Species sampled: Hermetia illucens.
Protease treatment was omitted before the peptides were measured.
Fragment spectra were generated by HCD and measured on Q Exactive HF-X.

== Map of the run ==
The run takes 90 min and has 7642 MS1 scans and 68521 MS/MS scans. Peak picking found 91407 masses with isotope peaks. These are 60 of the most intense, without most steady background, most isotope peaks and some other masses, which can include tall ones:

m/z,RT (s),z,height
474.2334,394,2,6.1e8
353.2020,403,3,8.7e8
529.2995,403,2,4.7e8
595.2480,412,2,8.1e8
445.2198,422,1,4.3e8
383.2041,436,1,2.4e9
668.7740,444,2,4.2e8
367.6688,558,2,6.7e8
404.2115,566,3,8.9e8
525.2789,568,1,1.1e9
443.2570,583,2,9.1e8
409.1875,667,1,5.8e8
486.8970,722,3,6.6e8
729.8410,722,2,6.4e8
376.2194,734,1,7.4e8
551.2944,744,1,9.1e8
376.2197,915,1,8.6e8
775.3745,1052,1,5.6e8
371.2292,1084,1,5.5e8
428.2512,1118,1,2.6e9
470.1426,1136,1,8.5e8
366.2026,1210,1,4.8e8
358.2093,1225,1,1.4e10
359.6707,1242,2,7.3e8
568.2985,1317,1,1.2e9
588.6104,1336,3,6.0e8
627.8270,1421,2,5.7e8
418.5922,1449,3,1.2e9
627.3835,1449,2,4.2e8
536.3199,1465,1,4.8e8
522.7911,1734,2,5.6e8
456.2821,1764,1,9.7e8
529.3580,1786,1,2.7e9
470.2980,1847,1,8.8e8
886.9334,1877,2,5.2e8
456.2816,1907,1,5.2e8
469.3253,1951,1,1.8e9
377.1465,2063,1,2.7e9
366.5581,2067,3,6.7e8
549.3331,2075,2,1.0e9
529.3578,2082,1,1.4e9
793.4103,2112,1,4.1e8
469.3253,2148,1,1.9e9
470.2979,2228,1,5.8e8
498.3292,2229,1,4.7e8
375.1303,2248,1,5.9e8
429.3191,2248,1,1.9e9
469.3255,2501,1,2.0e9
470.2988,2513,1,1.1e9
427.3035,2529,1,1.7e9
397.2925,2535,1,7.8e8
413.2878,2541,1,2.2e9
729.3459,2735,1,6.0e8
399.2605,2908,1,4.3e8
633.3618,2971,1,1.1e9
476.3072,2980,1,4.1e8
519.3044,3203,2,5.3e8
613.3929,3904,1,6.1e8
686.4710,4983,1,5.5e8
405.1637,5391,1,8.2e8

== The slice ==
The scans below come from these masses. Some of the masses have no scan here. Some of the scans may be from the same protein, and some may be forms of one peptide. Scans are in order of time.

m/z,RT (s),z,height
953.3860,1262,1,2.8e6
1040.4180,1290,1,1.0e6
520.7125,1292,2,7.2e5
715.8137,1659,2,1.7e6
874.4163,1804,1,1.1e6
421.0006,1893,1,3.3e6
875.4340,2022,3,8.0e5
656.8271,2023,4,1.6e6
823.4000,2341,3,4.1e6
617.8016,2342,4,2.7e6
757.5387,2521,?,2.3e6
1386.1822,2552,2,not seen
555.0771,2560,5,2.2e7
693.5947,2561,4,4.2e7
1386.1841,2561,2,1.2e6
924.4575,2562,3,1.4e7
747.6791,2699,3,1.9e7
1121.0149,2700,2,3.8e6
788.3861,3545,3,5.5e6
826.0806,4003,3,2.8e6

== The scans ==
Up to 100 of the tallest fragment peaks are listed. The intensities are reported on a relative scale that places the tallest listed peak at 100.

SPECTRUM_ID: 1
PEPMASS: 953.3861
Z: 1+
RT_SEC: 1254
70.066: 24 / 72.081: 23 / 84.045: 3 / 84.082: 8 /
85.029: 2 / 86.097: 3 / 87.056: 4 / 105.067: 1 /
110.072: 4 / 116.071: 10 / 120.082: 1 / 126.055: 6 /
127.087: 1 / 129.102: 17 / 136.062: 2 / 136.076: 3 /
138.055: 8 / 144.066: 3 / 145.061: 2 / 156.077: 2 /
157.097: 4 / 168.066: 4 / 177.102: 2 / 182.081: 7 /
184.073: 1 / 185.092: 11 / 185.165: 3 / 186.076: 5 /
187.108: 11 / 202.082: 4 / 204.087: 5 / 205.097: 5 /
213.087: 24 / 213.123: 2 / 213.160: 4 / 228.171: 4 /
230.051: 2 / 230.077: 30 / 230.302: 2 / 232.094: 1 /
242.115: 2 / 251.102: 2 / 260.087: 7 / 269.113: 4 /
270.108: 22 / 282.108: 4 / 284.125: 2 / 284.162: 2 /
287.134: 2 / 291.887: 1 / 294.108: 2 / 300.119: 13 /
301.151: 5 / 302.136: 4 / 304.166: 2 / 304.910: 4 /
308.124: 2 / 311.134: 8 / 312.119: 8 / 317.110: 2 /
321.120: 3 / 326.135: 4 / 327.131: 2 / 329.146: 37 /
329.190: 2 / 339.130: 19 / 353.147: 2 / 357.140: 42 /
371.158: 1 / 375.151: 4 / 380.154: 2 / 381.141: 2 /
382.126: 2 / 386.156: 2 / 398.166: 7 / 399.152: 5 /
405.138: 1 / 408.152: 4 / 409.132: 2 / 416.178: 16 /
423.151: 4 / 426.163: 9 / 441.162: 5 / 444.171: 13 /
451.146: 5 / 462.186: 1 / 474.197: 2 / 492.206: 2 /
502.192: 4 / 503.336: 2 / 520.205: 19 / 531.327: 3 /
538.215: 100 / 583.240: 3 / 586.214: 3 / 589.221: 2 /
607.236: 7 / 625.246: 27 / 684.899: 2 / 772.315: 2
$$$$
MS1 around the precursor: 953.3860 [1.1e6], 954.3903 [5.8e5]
Best hit: NDVSPDGSY (99%)
Identified fragments:
182.08 → y1 +Y
269.11 → y2 +S
326.14 → y3 +G
441.16 → y4 +D
538.22 → y5 +P
625.25 → y6 +S
230.08 → b2 +ND
329.15 → b3 +V
416.18 → b4 +S
772.32 → b8
251.10 → y2-H2O
308.12 → y3-H2O
423.15 → y4-H2O
520.21 → y5-H2O
607.24 → y6-H2O
398.17 → b4-H2O
399.15 → b4-NH3
87.06 → a1
202.08 → a2
301.15 → a3
145.06 → int. GS
157.10 → int. SP-CO
185.09 → int. SP
187.11 → int. VS
213.09 → int. PD
260.09 → int. DGS
270.11 → int. PDG
282.11 → int. SPD-H2O
284.13 → int. DVS-H2O
284.16 → int. VSP
300.12 → int. SPD
302.14 → int. DVS
357.14 → int. SPDG
70.07 → imm P
72.08 → imm V
136.08 → imm Y

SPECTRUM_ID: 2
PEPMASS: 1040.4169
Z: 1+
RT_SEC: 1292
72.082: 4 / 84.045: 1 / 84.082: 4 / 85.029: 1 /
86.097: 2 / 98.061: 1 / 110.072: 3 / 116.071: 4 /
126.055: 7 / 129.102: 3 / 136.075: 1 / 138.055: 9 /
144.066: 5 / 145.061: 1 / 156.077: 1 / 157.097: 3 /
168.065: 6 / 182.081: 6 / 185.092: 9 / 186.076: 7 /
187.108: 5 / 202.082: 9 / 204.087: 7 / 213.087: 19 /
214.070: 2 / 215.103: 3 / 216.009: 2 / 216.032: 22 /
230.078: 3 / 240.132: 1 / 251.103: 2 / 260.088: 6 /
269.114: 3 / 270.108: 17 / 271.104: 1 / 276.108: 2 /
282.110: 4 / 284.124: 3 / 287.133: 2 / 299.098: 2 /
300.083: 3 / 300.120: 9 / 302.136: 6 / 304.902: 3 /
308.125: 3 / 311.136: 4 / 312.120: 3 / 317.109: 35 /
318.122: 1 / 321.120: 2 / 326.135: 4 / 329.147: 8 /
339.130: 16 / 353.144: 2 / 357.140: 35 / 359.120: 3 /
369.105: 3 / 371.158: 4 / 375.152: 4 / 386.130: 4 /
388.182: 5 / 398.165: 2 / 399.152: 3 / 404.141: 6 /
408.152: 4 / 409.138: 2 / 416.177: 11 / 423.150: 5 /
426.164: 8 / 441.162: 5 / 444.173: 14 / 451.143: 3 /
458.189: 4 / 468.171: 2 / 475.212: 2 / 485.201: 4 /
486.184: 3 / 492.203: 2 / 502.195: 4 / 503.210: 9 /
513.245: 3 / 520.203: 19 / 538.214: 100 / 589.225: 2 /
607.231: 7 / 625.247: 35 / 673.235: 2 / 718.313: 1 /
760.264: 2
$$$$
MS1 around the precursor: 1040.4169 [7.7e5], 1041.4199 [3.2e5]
Compared with scan 1, this peptide measures about 87.03 Da heavier. The peaks in common include that scan's y1, y2, y3, y4, y5 and y6. Moved by the same mass: that scan's b2 to 317.11 (b3 here), b3 to 416.18 (b4 here), b4 to 503.21 (b5 here).
Best hit: SNDVSPDGSY (99%)
Identified fragments:
182.08 → y1 +Y
269.11 → y2 +S
326.14 → y3 +G
441.16 → y4 +D
538.21 → y5 +P
625.25 → y6 +S
202.08 → b2 +SN
317.11 → b3 +D
416.18 → b4 +V
503.21 → b5 +S
251.10 → y2-H2O
308.13 → y3-H2O
423.15 → y4-H2O
520.20 → y5-H2O
607.23 → y6-H2O
485.20 → b5-H2O
486.18 → b5-NH3
388.18 → a4
475.21 → a5
145.06 → int. GS
157.10 → int. SP-CO
185.09 → int. SP
187.11 → int. VS
213.09 → int. PD
215.10 → int. DV
230.08 → int. ND
260.09 → int. DGS
270.11 → int. PDG
282.11 → int. SPD-H2O
284.12 → int. DVS-H2O
300.12 → int. SPD
302.14 → int. DVS
329.15 → int. NDV
357.14 → int. SPDG
72.08 → imm V
136.08 → imm Y

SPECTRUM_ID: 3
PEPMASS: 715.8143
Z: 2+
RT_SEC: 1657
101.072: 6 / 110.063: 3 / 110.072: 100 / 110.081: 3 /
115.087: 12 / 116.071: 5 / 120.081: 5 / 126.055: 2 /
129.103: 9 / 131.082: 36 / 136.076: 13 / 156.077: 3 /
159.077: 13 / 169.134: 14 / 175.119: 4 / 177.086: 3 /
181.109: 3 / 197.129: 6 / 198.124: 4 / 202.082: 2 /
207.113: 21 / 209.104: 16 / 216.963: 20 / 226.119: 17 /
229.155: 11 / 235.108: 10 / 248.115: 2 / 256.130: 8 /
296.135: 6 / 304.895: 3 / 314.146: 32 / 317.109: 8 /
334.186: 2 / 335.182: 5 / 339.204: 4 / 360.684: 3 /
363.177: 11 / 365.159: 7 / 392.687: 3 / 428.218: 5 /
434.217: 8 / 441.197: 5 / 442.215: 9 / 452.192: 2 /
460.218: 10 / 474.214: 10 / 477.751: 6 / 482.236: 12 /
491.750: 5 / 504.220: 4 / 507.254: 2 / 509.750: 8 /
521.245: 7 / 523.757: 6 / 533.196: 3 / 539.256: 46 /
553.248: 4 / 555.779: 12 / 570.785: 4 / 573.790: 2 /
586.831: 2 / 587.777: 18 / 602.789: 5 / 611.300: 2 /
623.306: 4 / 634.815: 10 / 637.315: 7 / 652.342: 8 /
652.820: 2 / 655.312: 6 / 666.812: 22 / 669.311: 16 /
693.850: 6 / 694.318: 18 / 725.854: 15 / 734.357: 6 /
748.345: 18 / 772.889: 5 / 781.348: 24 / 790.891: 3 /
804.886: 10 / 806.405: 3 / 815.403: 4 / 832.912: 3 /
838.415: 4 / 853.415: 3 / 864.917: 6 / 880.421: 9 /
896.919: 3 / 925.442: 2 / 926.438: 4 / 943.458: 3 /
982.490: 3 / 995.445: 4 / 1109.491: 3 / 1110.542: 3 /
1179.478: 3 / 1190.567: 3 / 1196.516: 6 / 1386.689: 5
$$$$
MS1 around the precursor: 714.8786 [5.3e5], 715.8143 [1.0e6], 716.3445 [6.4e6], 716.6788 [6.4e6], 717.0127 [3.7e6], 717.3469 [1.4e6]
Best hit: SFSNDVSPDGSYR (99%)
Identified fragments:
175.12 → y1 +R
482.24 → y4 +GSY
694.32 → y6 +PD
781.35 → y7 +S
880.42 → y8 +V
995.45 → y9 +D
1109.49 → y10 +N
1196.52 → y11 +S
235.11 → b2 +SF
533.20 → b5-H2O
207.11 → a2
120.08 → imm F
136.08 → imm Y

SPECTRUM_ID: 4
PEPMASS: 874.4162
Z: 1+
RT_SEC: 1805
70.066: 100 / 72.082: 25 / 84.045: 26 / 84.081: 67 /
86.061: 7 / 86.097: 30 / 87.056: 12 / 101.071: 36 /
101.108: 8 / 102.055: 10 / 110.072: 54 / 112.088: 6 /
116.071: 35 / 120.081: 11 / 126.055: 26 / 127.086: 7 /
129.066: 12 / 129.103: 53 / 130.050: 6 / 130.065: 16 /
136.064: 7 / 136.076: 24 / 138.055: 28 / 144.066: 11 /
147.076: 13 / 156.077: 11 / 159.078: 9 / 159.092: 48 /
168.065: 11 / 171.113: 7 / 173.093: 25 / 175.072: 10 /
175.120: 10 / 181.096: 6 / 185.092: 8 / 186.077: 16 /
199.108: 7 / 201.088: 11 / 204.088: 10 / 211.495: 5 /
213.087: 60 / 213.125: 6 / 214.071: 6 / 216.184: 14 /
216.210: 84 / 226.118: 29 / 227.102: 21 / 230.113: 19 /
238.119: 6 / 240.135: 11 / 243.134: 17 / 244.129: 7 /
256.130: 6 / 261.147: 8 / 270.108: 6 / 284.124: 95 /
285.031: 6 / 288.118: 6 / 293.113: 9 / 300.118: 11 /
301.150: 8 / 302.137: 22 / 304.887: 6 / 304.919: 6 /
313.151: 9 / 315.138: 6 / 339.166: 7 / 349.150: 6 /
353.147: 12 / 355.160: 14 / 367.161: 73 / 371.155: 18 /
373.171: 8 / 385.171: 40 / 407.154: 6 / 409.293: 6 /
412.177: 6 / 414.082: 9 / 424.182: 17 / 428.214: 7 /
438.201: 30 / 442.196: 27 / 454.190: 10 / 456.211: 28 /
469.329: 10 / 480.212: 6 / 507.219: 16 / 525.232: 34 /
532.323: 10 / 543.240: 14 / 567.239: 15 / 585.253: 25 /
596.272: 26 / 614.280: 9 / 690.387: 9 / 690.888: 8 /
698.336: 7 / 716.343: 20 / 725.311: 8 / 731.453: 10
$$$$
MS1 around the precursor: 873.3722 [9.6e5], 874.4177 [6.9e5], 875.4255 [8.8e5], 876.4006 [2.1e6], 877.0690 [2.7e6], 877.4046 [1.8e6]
Best hit: ASPDATAEI (90%)
Identified fragments:
261.15 → y2 +EI
716.34 → y7
159.08 → b2 +AS
256.13 → b3 +P
371.16 → b4 +D
442.20 → b5 +A
543.24 → b6 +T
614.28 → b7 +A
243.13 → y2-H2O
698.34 → y7-H2O
353.15 → b4-H2O
424.18 → b5-H2O
525.23 → b6-H2O
596.27 → b7-H2O
725.31 → b8-H2O
70.07 → imm P
84.05 → imm E-H2O
86.10 → imm L/I
102.06 → imm E

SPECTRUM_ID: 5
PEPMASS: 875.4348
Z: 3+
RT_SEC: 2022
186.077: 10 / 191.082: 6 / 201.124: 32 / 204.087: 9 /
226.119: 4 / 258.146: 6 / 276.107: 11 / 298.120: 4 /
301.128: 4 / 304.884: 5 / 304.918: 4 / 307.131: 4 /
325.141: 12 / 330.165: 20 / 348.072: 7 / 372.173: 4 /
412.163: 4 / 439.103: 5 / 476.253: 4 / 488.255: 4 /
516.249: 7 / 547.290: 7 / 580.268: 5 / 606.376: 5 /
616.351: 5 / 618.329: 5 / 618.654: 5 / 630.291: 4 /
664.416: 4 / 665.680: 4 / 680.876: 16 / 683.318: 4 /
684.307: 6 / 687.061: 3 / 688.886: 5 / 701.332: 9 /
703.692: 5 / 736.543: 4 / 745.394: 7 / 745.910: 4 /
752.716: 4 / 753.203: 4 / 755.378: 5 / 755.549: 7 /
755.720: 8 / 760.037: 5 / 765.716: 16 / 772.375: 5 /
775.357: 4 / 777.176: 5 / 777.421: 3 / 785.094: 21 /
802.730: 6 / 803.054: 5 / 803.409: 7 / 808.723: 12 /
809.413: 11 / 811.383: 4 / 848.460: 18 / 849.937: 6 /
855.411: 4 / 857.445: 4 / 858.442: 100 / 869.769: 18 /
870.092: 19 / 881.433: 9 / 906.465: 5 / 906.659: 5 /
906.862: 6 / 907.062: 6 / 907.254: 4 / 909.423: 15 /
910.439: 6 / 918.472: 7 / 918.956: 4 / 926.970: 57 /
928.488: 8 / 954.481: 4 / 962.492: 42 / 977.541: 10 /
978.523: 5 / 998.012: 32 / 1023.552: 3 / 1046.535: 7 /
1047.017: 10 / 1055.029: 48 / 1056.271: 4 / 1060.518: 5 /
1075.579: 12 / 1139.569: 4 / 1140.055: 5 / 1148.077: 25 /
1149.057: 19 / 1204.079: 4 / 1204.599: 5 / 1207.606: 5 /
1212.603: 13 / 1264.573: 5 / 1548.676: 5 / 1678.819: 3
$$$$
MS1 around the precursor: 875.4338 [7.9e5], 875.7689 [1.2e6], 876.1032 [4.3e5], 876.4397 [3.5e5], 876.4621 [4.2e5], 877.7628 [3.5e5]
Best hit: SLEWNAAHPEEERPANEYVVKR (99%)
Identified fragments:
664.42 → y5
1075.58 → y9
616.35 → y10++ +R
680.88 → y11++ +E
745.39 → y12++ +E
858.44 → y14++ +PE
926.97 → y15++ +H
962.49 → y16++ +A
998.01 → y17++ +A
1055.03 → y18++ +N
1148.08 → y19++ +W
765.72 → y19+++
1212.60 → y20++ +E
201.12 → b2 +SL
330.17 → b3 +E
516.25 → b4 +W
630.29 → b5 +N
701.33 → b6 +A
772.38 → b7 +A
909.42 → b8 +H
1264.57 → b11 +PEE
775.36 → b13++ +ER
849.94 → y14-NH3++
918.47 → y15-NH3++
1139.57 → y19-NH3++
1204.08 → y20-NH3++
683.32 → b6-H2O
684.31 → b6-NH3
488.26 → a4
881.43 → a8
869.77 → prec-NH3+++
301.13 → int. WN

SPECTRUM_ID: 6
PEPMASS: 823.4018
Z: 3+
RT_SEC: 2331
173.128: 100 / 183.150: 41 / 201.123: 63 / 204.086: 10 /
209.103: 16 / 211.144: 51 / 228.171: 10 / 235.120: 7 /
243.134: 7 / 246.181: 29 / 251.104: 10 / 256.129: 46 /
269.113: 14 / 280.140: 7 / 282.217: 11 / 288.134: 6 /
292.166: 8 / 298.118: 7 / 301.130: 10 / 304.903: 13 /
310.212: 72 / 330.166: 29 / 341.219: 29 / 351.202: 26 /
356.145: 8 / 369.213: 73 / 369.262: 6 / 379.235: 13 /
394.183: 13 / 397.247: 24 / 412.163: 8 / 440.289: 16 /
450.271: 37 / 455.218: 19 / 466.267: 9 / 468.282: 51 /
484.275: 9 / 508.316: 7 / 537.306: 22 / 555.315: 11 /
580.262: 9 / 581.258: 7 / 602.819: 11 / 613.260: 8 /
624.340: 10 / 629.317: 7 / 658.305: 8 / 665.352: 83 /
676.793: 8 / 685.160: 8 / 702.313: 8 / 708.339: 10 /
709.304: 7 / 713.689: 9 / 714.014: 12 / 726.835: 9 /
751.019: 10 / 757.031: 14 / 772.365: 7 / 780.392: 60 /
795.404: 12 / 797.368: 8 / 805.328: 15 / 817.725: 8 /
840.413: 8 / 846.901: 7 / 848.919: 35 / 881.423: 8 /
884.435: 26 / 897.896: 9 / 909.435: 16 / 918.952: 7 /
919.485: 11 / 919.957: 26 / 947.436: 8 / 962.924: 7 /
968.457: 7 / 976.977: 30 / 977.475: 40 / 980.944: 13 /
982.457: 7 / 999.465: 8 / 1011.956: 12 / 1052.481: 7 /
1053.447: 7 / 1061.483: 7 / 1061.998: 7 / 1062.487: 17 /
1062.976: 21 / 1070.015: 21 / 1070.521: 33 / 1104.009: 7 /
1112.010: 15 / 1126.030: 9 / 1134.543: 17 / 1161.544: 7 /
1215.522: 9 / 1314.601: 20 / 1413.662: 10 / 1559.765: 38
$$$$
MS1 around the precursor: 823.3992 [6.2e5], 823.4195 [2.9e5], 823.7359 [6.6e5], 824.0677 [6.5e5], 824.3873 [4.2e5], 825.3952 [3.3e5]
Against scan 5, the neutral mass is about 156.10 Da lighter. Recurring here: that scan's b2, b3 and b7. Moved by the same mass, divided by the ion's charge: that scan's y5 to 508.32 (y4 here), y9 to 919.49 (y8 here), y11++ to 602.82 (y10++ here), y14++ to 780.39 (y13++ here), y15++ to 848.92 (y14++ here).
Best hit: SLEWNAAHPEEERPANEYVVK (99%)
Identified fragments:
246.18 → y2 +VK
173.13 → y3++ +V
508.32 → y4 +Y
919.49 → y8
602.82 → y10++ +ER
1559.77 → y13 +PEE
780.39 → y13++
848.92 → y14++ +H
884.44 → y15++ +A
919.96 → y16++ +A
976.98 → y17++ +N
1070.02 → y18++ +W
1134.54 → y19++ +E
201.12 → b2 +SL
330.17 → b3 +E
772.37 → b7
455.22 → b8++ +H
980.94 → b17++
1062.49 → b18++ +Y
1112.01 → b19++ +V
1161.54 → b20++ +V
228.17 → y2-H2O
840.41 → y14-NH3++
968.46 → y17-NH3++
1126.03 → y19-NH3++
613.26 → b5-NH3
817.73 → prec-NH3+++
280.14 → int. AAH
356.15 → int. PEE
394.18 → int. NAAH
977.48 → y17++ 13C
1070.52 → y18++ 13C

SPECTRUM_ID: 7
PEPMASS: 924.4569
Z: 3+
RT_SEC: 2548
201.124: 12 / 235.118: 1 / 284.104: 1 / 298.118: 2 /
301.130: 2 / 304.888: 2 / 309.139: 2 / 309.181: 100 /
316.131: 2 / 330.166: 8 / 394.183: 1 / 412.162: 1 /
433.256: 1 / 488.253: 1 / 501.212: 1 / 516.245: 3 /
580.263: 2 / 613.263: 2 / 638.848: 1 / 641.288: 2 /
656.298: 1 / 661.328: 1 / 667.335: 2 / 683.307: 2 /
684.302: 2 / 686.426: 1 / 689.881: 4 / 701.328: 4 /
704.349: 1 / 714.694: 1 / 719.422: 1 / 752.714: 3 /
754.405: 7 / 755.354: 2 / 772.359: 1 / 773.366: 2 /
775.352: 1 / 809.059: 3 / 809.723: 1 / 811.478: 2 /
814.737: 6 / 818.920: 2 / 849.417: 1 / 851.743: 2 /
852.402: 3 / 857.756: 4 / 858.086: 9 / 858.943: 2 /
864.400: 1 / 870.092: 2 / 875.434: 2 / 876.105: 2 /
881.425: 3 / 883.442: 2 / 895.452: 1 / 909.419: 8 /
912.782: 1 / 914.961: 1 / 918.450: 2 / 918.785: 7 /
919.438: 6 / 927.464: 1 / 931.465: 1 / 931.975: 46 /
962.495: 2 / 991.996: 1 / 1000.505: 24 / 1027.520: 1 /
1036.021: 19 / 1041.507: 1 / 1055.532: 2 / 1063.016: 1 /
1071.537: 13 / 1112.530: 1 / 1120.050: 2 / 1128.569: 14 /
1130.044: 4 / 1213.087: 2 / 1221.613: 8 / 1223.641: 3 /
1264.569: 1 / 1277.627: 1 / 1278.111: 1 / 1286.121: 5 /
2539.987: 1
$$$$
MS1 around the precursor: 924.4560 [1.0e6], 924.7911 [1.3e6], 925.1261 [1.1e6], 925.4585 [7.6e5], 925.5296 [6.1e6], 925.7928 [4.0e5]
Relative to scan 5, the neutral mass is about 147.07 Da heavier. Recurring here: that scan's b2, b3, b4, b6, b7, b8, b11 and b13++. Moved by the same mass, divided by the ion's charge: scan 5's y5 to 811.48 (y6 here), y10++ to 689.88 (y11++ here), y11++ to 754.41 (y12++ here), y12++ to 818.92 (y13++ here), y14++ to 931.98 (y15++ here).
Best hit: SLEWNAAHPEEERPANEYVVKRF (99%)
Identified fragments:
811.48 → y6
689.88 → y11++
754.41 → y12++ +E
818.92 → y13++ +E
883.44 → y14++ +E
931.98 → y15++ +P
1000.51 → y16++ +H
1036.02 → y17++ +A
1071.54 → y18++ +A
1128.57 → y19++ +N
1221.61 → y20++ +W
814.74 → y20+++
1286.12 → y21++ +E
201.12 → b2 +SL
330.17 → b3 +E
516.25 → b4 +W
701.33 → b6 +NA
772.36 → b7 +A
909.42 → b8 +H
1264.57 → b11 +PEE
775.35 → b13++ +ER
433.26 → y3-NH3
992.00 → y16-NH3++
1027.52 → y17-NH3++
1063.02 → y18-NH3++
1120.05 → y19-NH3++
1213.09 → y20-NH3++
1277.63 → y21-NH3++
613.26 → b5-NH3
683.31 → b6-H2O
684.30 → b6-NH3
488.25 → a4
881.43 → a8
918.45 → prec-H2O+++
918.79 → prec-NH3+++
235.12 → int. HP
298.12 → int. EW-H2O
301.13 → int. WN
316.13 → int. EW
394.18 → int. NAAH
501.21 → int. EWNA
641.29 → int. PEEER

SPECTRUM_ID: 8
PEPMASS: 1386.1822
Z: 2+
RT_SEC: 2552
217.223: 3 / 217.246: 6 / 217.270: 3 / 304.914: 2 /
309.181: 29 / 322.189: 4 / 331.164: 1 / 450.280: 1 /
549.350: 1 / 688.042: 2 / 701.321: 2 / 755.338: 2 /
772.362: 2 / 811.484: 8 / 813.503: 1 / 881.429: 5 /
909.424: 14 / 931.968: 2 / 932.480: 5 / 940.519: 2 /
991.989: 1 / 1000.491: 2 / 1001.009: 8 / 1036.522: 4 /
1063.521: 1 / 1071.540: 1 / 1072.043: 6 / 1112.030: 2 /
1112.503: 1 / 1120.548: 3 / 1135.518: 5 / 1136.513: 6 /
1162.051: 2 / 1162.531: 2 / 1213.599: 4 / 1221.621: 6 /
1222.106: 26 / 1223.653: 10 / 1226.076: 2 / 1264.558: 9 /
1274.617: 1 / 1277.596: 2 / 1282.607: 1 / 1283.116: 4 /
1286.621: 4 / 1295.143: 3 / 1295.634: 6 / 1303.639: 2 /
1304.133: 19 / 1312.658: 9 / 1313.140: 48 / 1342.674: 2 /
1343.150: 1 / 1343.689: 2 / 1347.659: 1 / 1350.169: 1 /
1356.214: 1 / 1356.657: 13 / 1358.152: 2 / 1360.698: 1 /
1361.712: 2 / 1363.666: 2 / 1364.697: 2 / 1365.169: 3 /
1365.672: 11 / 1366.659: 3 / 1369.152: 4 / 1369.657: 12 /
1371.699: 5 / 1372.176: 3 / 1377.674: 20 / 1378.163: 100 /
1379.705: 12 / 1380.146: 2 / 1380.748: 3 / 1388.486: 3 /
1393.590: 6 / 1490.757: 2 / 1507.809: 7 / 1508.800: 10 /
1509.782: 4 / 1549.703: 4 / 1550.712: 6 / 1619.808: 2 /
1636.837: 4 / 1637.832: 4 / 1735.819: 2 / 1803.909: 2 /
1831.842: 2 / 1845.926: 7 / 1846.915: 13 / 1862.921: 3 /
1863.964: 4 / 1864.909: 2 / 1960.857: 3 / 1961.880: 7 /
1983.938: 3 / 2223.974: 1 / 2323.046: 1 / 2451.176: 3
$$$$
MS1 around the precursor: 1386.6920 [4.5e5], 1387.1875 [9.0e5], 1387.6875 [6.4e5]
The same neutral mass as scan 7, at another charge and at about the same time. Recurring here: scan 7's b7, b8, b11, y6, y15++, y16++, y18++ and y20++.
Best hit: SLEWNAAHPEEERPANEYVVKRF (99%)
Identified fragments:
322.19 → y2 +RF
450.28 → y3 +K
549.35 → y4 +V
811.48 → y6 +YV
940.52 → y7 +E
1507.81 → y12
1636.84 → y13 +E
1862.92 → y15 +PE
931.97 → y15++
1000.49 → y16++ +H
1071.54 → y18++ +AA
1221.62 → y20++ +WN
1342.67 → y22++ +LE
701.32 → b6
772.36 → b7 +A
909.42 → b8 +H
1135.52 → b10 +PE
1264.56 → b11 +E
1393.59 → b12 +E
1549.70 → b13 +R
1831.84 → b16 +PAN
1960.86 → b17 +E
1112.03 → b19++ +YV
1303.64 → b22++ +VKR
1361.71 → y11-NH3
1490.76 → y12-NH3
1619.81 → y13-NH3
1845.93 → y15-NH3
991.99 → y16-NH3++
1277.60 → y21-NH3++
755.34 → b7-NH3
1295.14 → b22-NH3++
881.43 → a8
1377.67 → prec-NH3++
1136.51 → b10 13C
1295.63 → b22-NH3++ 13C
1508.80 → y12 13C
1550.71 → b13 13C
1637.83 → y13 13C
1846.92 → y15-NH3 13C

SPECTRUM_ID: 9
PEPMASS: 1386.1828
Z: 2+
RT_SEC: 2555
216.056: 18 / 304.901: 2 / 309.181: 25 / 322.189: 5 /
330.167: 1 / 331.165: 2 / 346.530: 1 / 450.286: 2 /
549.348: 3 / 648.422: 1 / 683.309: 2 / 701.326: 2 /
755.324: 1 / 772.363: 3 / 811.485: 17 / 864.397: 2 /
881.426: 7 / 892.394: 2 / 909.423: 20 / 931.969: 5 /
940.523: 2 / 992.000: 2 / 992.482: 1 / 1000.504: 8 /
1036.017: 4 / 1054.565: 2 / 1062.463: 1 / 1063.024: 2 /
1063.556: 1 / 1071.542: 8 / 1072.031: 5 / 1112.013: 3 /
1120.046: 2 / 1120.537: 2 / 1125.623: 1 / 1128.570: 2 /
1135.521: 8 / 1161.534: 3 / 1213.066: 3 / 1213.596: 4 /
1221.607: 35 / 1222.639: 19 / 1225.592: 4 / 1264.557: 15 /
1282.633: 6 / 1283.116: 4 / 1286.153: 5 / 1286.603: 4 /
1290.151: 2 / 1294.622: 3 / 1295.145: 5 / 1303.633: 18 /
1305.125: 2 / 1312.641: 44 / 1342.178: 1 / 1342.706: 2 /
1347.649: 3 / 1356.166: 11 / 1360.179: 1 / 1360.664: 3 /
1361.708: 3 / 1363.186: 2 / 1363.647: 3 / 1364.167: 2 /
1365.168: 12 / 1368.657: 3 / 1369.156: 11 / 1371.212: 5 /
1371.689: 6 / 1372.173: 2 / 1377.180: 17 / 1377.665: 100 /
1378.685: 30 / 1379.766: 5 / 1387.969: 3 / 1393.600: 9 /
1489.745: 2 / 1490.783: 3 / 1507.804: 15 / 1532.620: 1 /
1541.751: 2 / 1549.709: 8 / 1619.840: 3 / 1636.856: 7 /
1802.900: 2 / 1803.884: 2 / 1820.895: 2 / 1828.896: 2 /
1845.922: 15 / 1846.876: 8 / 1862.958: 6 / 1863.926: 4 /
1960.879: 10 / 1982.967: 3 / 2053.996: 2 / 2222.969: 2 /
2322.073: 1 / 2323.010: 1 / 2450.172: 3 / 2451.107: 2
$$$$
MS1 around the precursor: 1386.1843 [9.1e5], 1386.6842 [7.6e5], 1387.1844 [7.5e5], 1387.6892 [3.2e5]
The same precursor as scan 8 and at about the same time. Recurring here: scan 8's y7, y12, y13, y15, y15++, y16++, y18++ and y20++.
Best hit: SLEWNAAHPEEERPANEYVVKRF (99%)
Identified fragments:
322.19 → y2 +RF
450.29 → y3 +K
549.35 → y4 +V
648.42 → y5 +V
811.49 → y6 +Y
940.52 → y7 +E
1054.57 → y8 +N
1125.62 → y9 +A
1222.64 → y10 +P
1507.80 → y12 +ER
1636.86 → y13 +E
1862.96 → y15 +PE
931.97 → y15++
1000.50 → y16++ +H
1036.02 → y17++ +A
1071.54 → y18++ +A
1128.57 → y19++ +N
1221.61 → y20++ +W
330.17 → b3 +SLE
701.33 → b6 +WNA
772.36 → b7 +A
909.42 → b8 +H
1135.52 → b10 +PE
1264.56 → b11 +E
1393.60 → b12 +E
1549.71 → b13 +R
1960.88 → b17
1062.46 → b18++ +Y
2222.97 → b19 +V
1112.01 → b19++
2322.07 → b20 +V
1161.53 → b20++
2450.17 → b21 +K
1225.59 → b21++
1303.63 → b22++ +R
1361.71 → y11-NH3
1490.78 → y12-NH3
1619.84 → y13-NH3
1845.92 → y15-NH3
1982.97 → y16-NH3
992.00 → y16-NH3++
2054.00 → y17-NH3
1063.02 → y18-NH3++
1120.05 → y19-NH3++
1213.07 → y20-NH3++
683.31 → b6-H2O
755.32 → b7-NH3
892.39 → b8-NH3
1294.62 → b22-H2O++
1295.15 → b22-NH3++
881.43 → a8
1377.18 → prec-H2O++
1377.67 → prec-NH3++

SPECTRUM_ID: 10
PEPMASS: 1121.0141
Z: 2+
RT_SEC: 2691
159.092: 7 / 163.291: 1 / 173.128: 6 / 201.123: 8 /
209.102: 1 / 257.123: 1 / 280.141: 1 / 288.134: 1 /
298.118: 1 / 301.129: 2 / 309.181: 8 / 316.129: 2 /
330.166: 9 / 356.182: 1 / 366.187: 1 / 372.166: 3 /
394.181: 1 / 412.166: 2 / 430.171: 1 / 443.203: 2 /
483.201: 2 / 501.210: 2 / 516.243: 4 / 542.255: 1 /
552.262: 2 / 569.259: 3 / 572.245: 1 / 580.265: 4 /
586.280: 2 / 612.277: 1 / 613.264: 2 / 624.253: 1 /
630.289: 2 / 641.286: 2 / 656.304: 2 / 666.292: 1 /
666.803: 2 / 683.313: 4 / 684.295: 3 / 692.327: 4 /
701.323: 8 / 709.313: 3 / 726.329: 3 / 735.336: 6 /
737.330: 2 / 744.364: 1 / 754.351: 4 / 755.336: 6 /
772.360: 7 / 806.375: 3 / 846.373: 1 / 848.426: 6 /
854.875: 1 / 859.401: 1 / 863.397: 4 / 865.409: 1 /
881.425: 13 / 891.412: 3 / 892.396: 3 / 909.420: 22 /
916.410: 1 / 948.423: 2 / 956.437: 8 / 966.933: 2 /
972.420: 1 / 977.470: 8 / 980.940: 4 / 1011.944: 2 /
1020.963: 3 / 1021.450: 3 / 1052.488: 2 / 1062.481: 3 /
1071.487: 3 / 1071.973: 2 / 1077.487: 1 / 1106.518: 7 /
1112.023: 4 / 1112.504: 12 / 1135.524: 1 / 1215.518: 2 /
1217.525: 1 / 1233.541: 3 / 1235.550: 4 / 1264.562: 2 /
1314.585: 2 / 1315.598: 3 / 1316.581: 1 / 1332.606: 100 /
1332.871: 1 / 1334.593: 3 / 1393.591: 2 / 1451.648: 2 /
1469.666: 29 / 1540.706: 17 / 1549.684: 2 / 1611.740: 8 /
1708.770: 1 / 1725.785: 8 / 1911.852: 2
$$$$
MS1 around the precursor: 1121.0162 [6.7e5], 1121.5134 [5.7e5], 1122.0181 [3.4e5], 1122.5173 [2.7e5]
Relative to scan 6, this peptide measures about 227.17 Da lighter. The peaks in common include scan 6's b2, b3, b7, b17++ and b18++. Moved by the same mass, divided by the ion's charge: scan 6's y8 to 692.33 (y6 here), y13 to 1332.61 (y11 here), y13++ to 666.80 (y11++ here), y14++ to 735.34 (y12++ here), y16++ to 806.38 (y14++ here).
Best hit: SLEWNAAHPEEERPANEYV (99%)
Identified fragments:
692.33 → y6
848.43 → y7 +R
977.47 → y8 +E
1106.52 → y9 +E
1235.55 → y10 +E
1332.61 → y11 +P
666.80 → y11++
1469.67 → y12 +H
735.34 → y12++
1540.71 → y13 +A
1611.74 → y14 +A
806.38 → y14++
1725.79 → y15 +N
863.40 → y15++
1911.85 → y16 +W
956.44 → y16++
1020.96 → y17++ +E
1077.49 → y18++ +L
201.12 → b2 +SL
330.17 → b3 +E
516.24 → b4 +W
630.29 → b5 +N
701.32 → b6 +A
772.36 → b7 +A
909.42 → b8 +H
1135.52 → b10 +PE
1264.56 → b11 +E
1393.59 → b12 +E
1549.68 → b13 +R
859.40 → b15++ +PA
916.41 → b16++ +N
980.94 → b17++ +E
1062.48 → b18++ +Y
1217.53 → y10-H2O
1314.59 → y11-H2O
1315.60 → y11-NH3
1451.65 → y12-H2O
726.33 → y12-H2O++
1708.77 → y15-NH3
854.88 → y15-NH3++
1011.94 → y17-H2O++
612.28 → b5-H2O
613.26 → b5-NH3
683.31 → b6-H2O
684.30 → b6-NH3
754.35 → b7-H2O
755.34 → b7-NH3
891.41 → b8-H2O
892.40 → b8-NH3
972.42 → b17-NH3++
173.13 → a2
744.36 → a7
881.43 → a8
1112.02 → prec-H2O++
1112.50 → prec-NH3++
209.10 → int. AH
257.12 → int. NAA
280.14 → int. AAH
288.13 → int. EW-CO
298.12 → int. EW-H2O
301.13 → int. WN
316.13 → int. EW
372.17 → int. WNA
394.18 → int. NAAH
430.17 → int. EWN
443.20 → int. WNAA
501.21 → int. EWNA
641.29 → int. PEEER
159.09 → imm W

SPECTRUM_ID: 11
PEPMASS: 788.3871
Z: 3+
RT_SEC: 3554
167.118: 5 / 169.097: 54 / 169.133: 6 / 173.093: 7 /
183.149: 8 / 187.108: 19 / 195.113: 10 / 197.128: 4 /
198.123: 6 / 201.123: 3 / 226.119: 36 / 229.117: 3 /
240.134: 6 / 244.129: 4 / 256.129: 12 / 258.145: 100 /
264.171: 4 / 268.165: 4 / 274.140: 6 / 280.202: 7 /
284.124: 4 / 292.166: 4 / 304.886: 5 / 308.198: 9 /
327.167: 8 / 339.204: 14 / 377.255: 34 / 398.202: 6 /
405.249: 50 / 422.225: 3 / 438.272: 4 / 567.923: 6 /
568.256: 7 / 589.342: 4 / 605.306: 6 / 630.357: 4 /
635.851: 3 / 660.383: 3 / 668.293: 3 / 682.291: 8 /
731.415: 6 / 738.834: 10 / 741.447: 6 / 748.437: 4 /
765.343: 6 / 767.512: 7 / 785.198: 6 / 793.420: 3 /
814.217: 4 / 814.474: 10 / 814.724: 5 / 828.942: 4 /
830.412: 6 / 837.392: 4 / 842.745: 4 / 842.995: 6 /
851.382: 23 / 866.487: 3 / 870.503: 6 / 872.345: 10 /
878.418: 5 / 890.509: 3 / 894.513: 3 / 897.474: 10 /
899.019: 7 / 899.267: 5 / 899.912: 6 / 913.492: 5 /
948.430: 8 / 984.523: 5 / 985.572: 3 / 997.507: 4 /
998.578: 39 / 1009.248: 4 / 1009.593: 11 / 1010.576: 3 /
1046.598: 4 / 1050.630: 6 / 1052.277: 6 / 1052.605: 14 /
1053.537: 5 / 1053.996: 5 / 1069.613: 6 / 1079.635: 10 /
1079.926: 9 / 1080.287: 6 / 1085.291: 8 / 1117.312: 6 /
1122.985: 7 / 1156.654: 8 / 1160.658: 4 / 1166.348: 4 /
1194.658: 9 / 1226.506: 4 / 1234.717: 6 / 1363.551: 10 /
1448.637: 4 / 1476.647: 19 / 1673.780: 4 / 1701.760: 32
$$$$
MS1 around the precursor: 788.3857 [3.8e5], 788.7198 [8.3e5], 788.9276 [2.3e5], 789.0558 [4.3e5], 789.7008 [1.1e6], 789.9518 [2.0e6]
Best hit: TADENGFHPEGAHLPQPPPIPAA (90%)
Identified fragments:
258.15 → y3 +PAA
173.09 → b2 +TA
872.35 → b8
1226.51 → b12
1363.55 → b13 +H
682.29 → b13++
1476.65 → b14 +L
738.83 → b14++
1701.76 → b16 +PQ
851.38 → b16++
899.91 → b17++ +P
948.43 → b18++ +P
240.13 → y3-H2O
284.12 → int. PEG
292.17 → int. PPP
308.20 → int. PPI
339.20 → int. LPQ
405.25 → int. PPPI
605.31 → int. PEGAHL
630.36 → int. PQPPPI

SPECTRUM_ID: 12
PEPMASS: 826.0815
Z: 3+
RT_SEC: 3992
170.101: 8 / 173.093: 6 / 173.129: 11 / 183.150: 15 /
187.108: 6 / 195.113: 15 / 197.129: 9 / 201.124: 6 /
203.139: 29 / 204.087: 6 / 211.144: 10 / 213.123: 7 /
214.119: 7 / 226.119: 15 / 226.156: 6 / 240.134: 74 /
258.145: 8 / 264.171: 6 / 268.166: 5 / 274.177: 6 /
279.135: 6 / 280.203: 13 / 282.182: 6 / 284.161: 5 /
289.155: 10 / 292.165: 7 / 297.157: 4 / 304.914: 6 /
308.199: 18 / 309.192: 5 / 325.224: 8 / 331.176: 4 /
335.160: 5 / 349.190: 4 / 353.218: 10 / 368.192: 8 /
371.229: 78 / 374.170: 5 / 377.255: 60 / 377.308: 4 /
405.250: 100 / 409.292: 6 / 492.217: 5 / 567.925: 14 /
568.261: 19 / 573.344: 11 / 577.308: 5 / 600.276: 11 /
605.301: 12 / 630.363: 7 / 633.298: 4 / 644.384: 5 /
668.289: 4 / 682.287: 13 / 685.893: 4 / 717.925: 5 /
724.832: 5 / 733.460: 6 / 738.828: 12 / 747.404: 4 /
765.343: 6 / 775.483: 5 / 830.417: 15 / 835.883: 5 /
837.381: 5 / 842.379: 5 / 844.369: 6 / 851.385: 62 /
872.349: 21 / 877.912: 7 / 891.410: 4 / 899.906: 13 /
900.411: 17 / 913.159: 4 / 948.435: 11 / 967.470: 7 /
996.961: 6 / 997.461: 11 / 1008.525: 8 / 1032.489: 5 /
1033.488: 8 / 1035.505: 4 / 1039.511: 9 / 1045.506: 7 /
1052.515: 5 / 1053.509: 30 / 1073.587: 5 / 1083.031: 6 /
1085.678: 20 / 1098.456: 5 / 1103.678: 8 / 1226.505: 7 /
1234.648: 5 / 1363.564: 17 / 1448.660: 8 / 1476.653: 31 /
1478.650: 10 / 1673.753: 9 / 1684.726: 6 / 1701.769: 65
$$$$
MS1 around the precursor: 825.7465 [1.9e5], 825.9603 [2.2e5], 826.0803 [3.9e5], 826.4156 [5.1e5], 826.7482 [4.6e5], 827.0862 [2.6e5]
Against scan 11, the neutral mass is about 113.08 Da heavier. Shared peaks include that scan's b13, b13++, b14, b14++, b16, b16++, b17++ and b18++. Shifted by that mass: scan 11's y3 to 371.23 (y4 here).
Best hit: TADENGFHPEGAHLPQPPPIPAAI (99%)
Identified fragments:
203.14 → y2 +AI
274.18 → y3 +A
371.23 → y4 +P
775.48 → y8
173.09 → b2 +TA
872.35 → b8
1098.46 → b10 +PE
1226.51 → b12 +GA
1363.56 → b13 +H
682.29 → b13++
1476.65 → b14 +L
738.83 → b14++
1701.77 → b16 +PQ
851.39 → b16++
899.91 → b17++ +P
948.44 → b18++ +P
996.96 → b19++ +P
1053.51 → b20++ +I
353.22 → y4-H2O
1684.73 → b16-NH3
842.38 → b16-H2O++
891.41 → b17-NH3++
1448.66 → a14
240.13 → int. PAA
282.18 → int. IPA
292.17 → int. PPP
308.20 → int. PPI
405.25 → int. PPPI
492.22 → int. PEGAH
573.34 → int. PPPIPA
605.30 → int. PEGAHL
630.36 → int. PQPPPI
900.41 → b17++ 13C
997.46 → b19++ 13C

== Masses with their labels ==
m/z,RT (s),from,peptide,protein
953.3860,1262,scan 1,NDVSPDGSY,Uncharacterized protein (A0A7R8YZ13)
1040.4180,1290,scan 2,SNDVSPDGSY,Uncharacterized protein (A0A7R8YZ13)
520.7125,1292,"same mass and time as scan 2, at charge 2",SNDVSPDGSY,Uncharacterized protein (A0A7R8YZ13)
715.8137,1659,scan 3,SFSNDVSPDGSYR,Uncharacterized protein (A0A7R8YZ13)
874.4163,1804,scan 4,ASPDATAEI,Uncharacterized protein (A0A7R8YZ13)
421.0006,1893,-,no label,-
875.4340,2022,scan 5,SLEWNAAHPEEERPANEYVVKR,Uncharacterized protein (A0A7R8YZ13)
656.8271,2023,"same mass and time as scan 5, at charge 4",SLEWNAAHPEEERPANEYVVKR,Uncharacterized protein (A0A7R8YZ13)
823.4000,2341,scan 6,SLEWNAAHPEEERPANEYVVK,Uncharacterized protein (A0A7R8YZ13)
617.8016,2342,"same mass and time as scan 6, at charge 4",SLEWNAAHPEEERPANEYVVK,Uncharacterized protein (A0A7R8YZ13)
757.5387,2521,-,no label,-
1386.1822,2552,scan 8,SLEWNAAHPEEERPANEYVVKRF,Uncharacterized protein (A0A7R8YZ13)
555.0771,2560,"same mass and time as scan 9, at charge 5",SLEWNAAHPEEERPANEYVVKRF,Uncharacterized protein (A0A7R8YZ13)
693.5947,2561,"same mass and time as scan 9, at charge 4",SLEWNAAHPEEERPANEYVVKRF,Uncharacterized protein (A0A7R8YZ13)
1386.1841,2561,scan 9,SLEWNAAHPEEERPANEYVVKRF,Uncharacterized protein (A0A7R8YZ13)
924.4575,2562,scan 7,SLEWNAAHPEEERPANEYVVKRF,Uncharacterized protein (A0A7R8YZ13)
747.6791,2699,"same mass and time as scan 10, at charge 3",SLEWNAAHPEEERPANEYV,Uncharacterized protein (A0A7R8YZ13)
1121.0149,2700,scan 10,SLEWNAAHPEEERPANEYV,Uncharacterized protein (A0A7R8YZ13)
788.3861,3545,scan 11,TADENGFHPEGAHLPQPPPIPAA,Uncharacterized protein (A0A7R8YZ13)
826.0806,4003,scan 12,TADENGFHPEGAHLPQPPPIPAAI,Uncharacterized protein (A0A7R8YZ13)

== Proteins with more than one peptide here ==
- Scans 1, 2, 3, 4, 5, 6, 7, 8, 9, 10, 11 and 12: 10 peptides of Uncharacterized protein (HERILL_LOCUS13176, A0A7R8YZ13). These scans cover residues 22-30, 32-44, 84-107 and 110-132 of its 132 residues.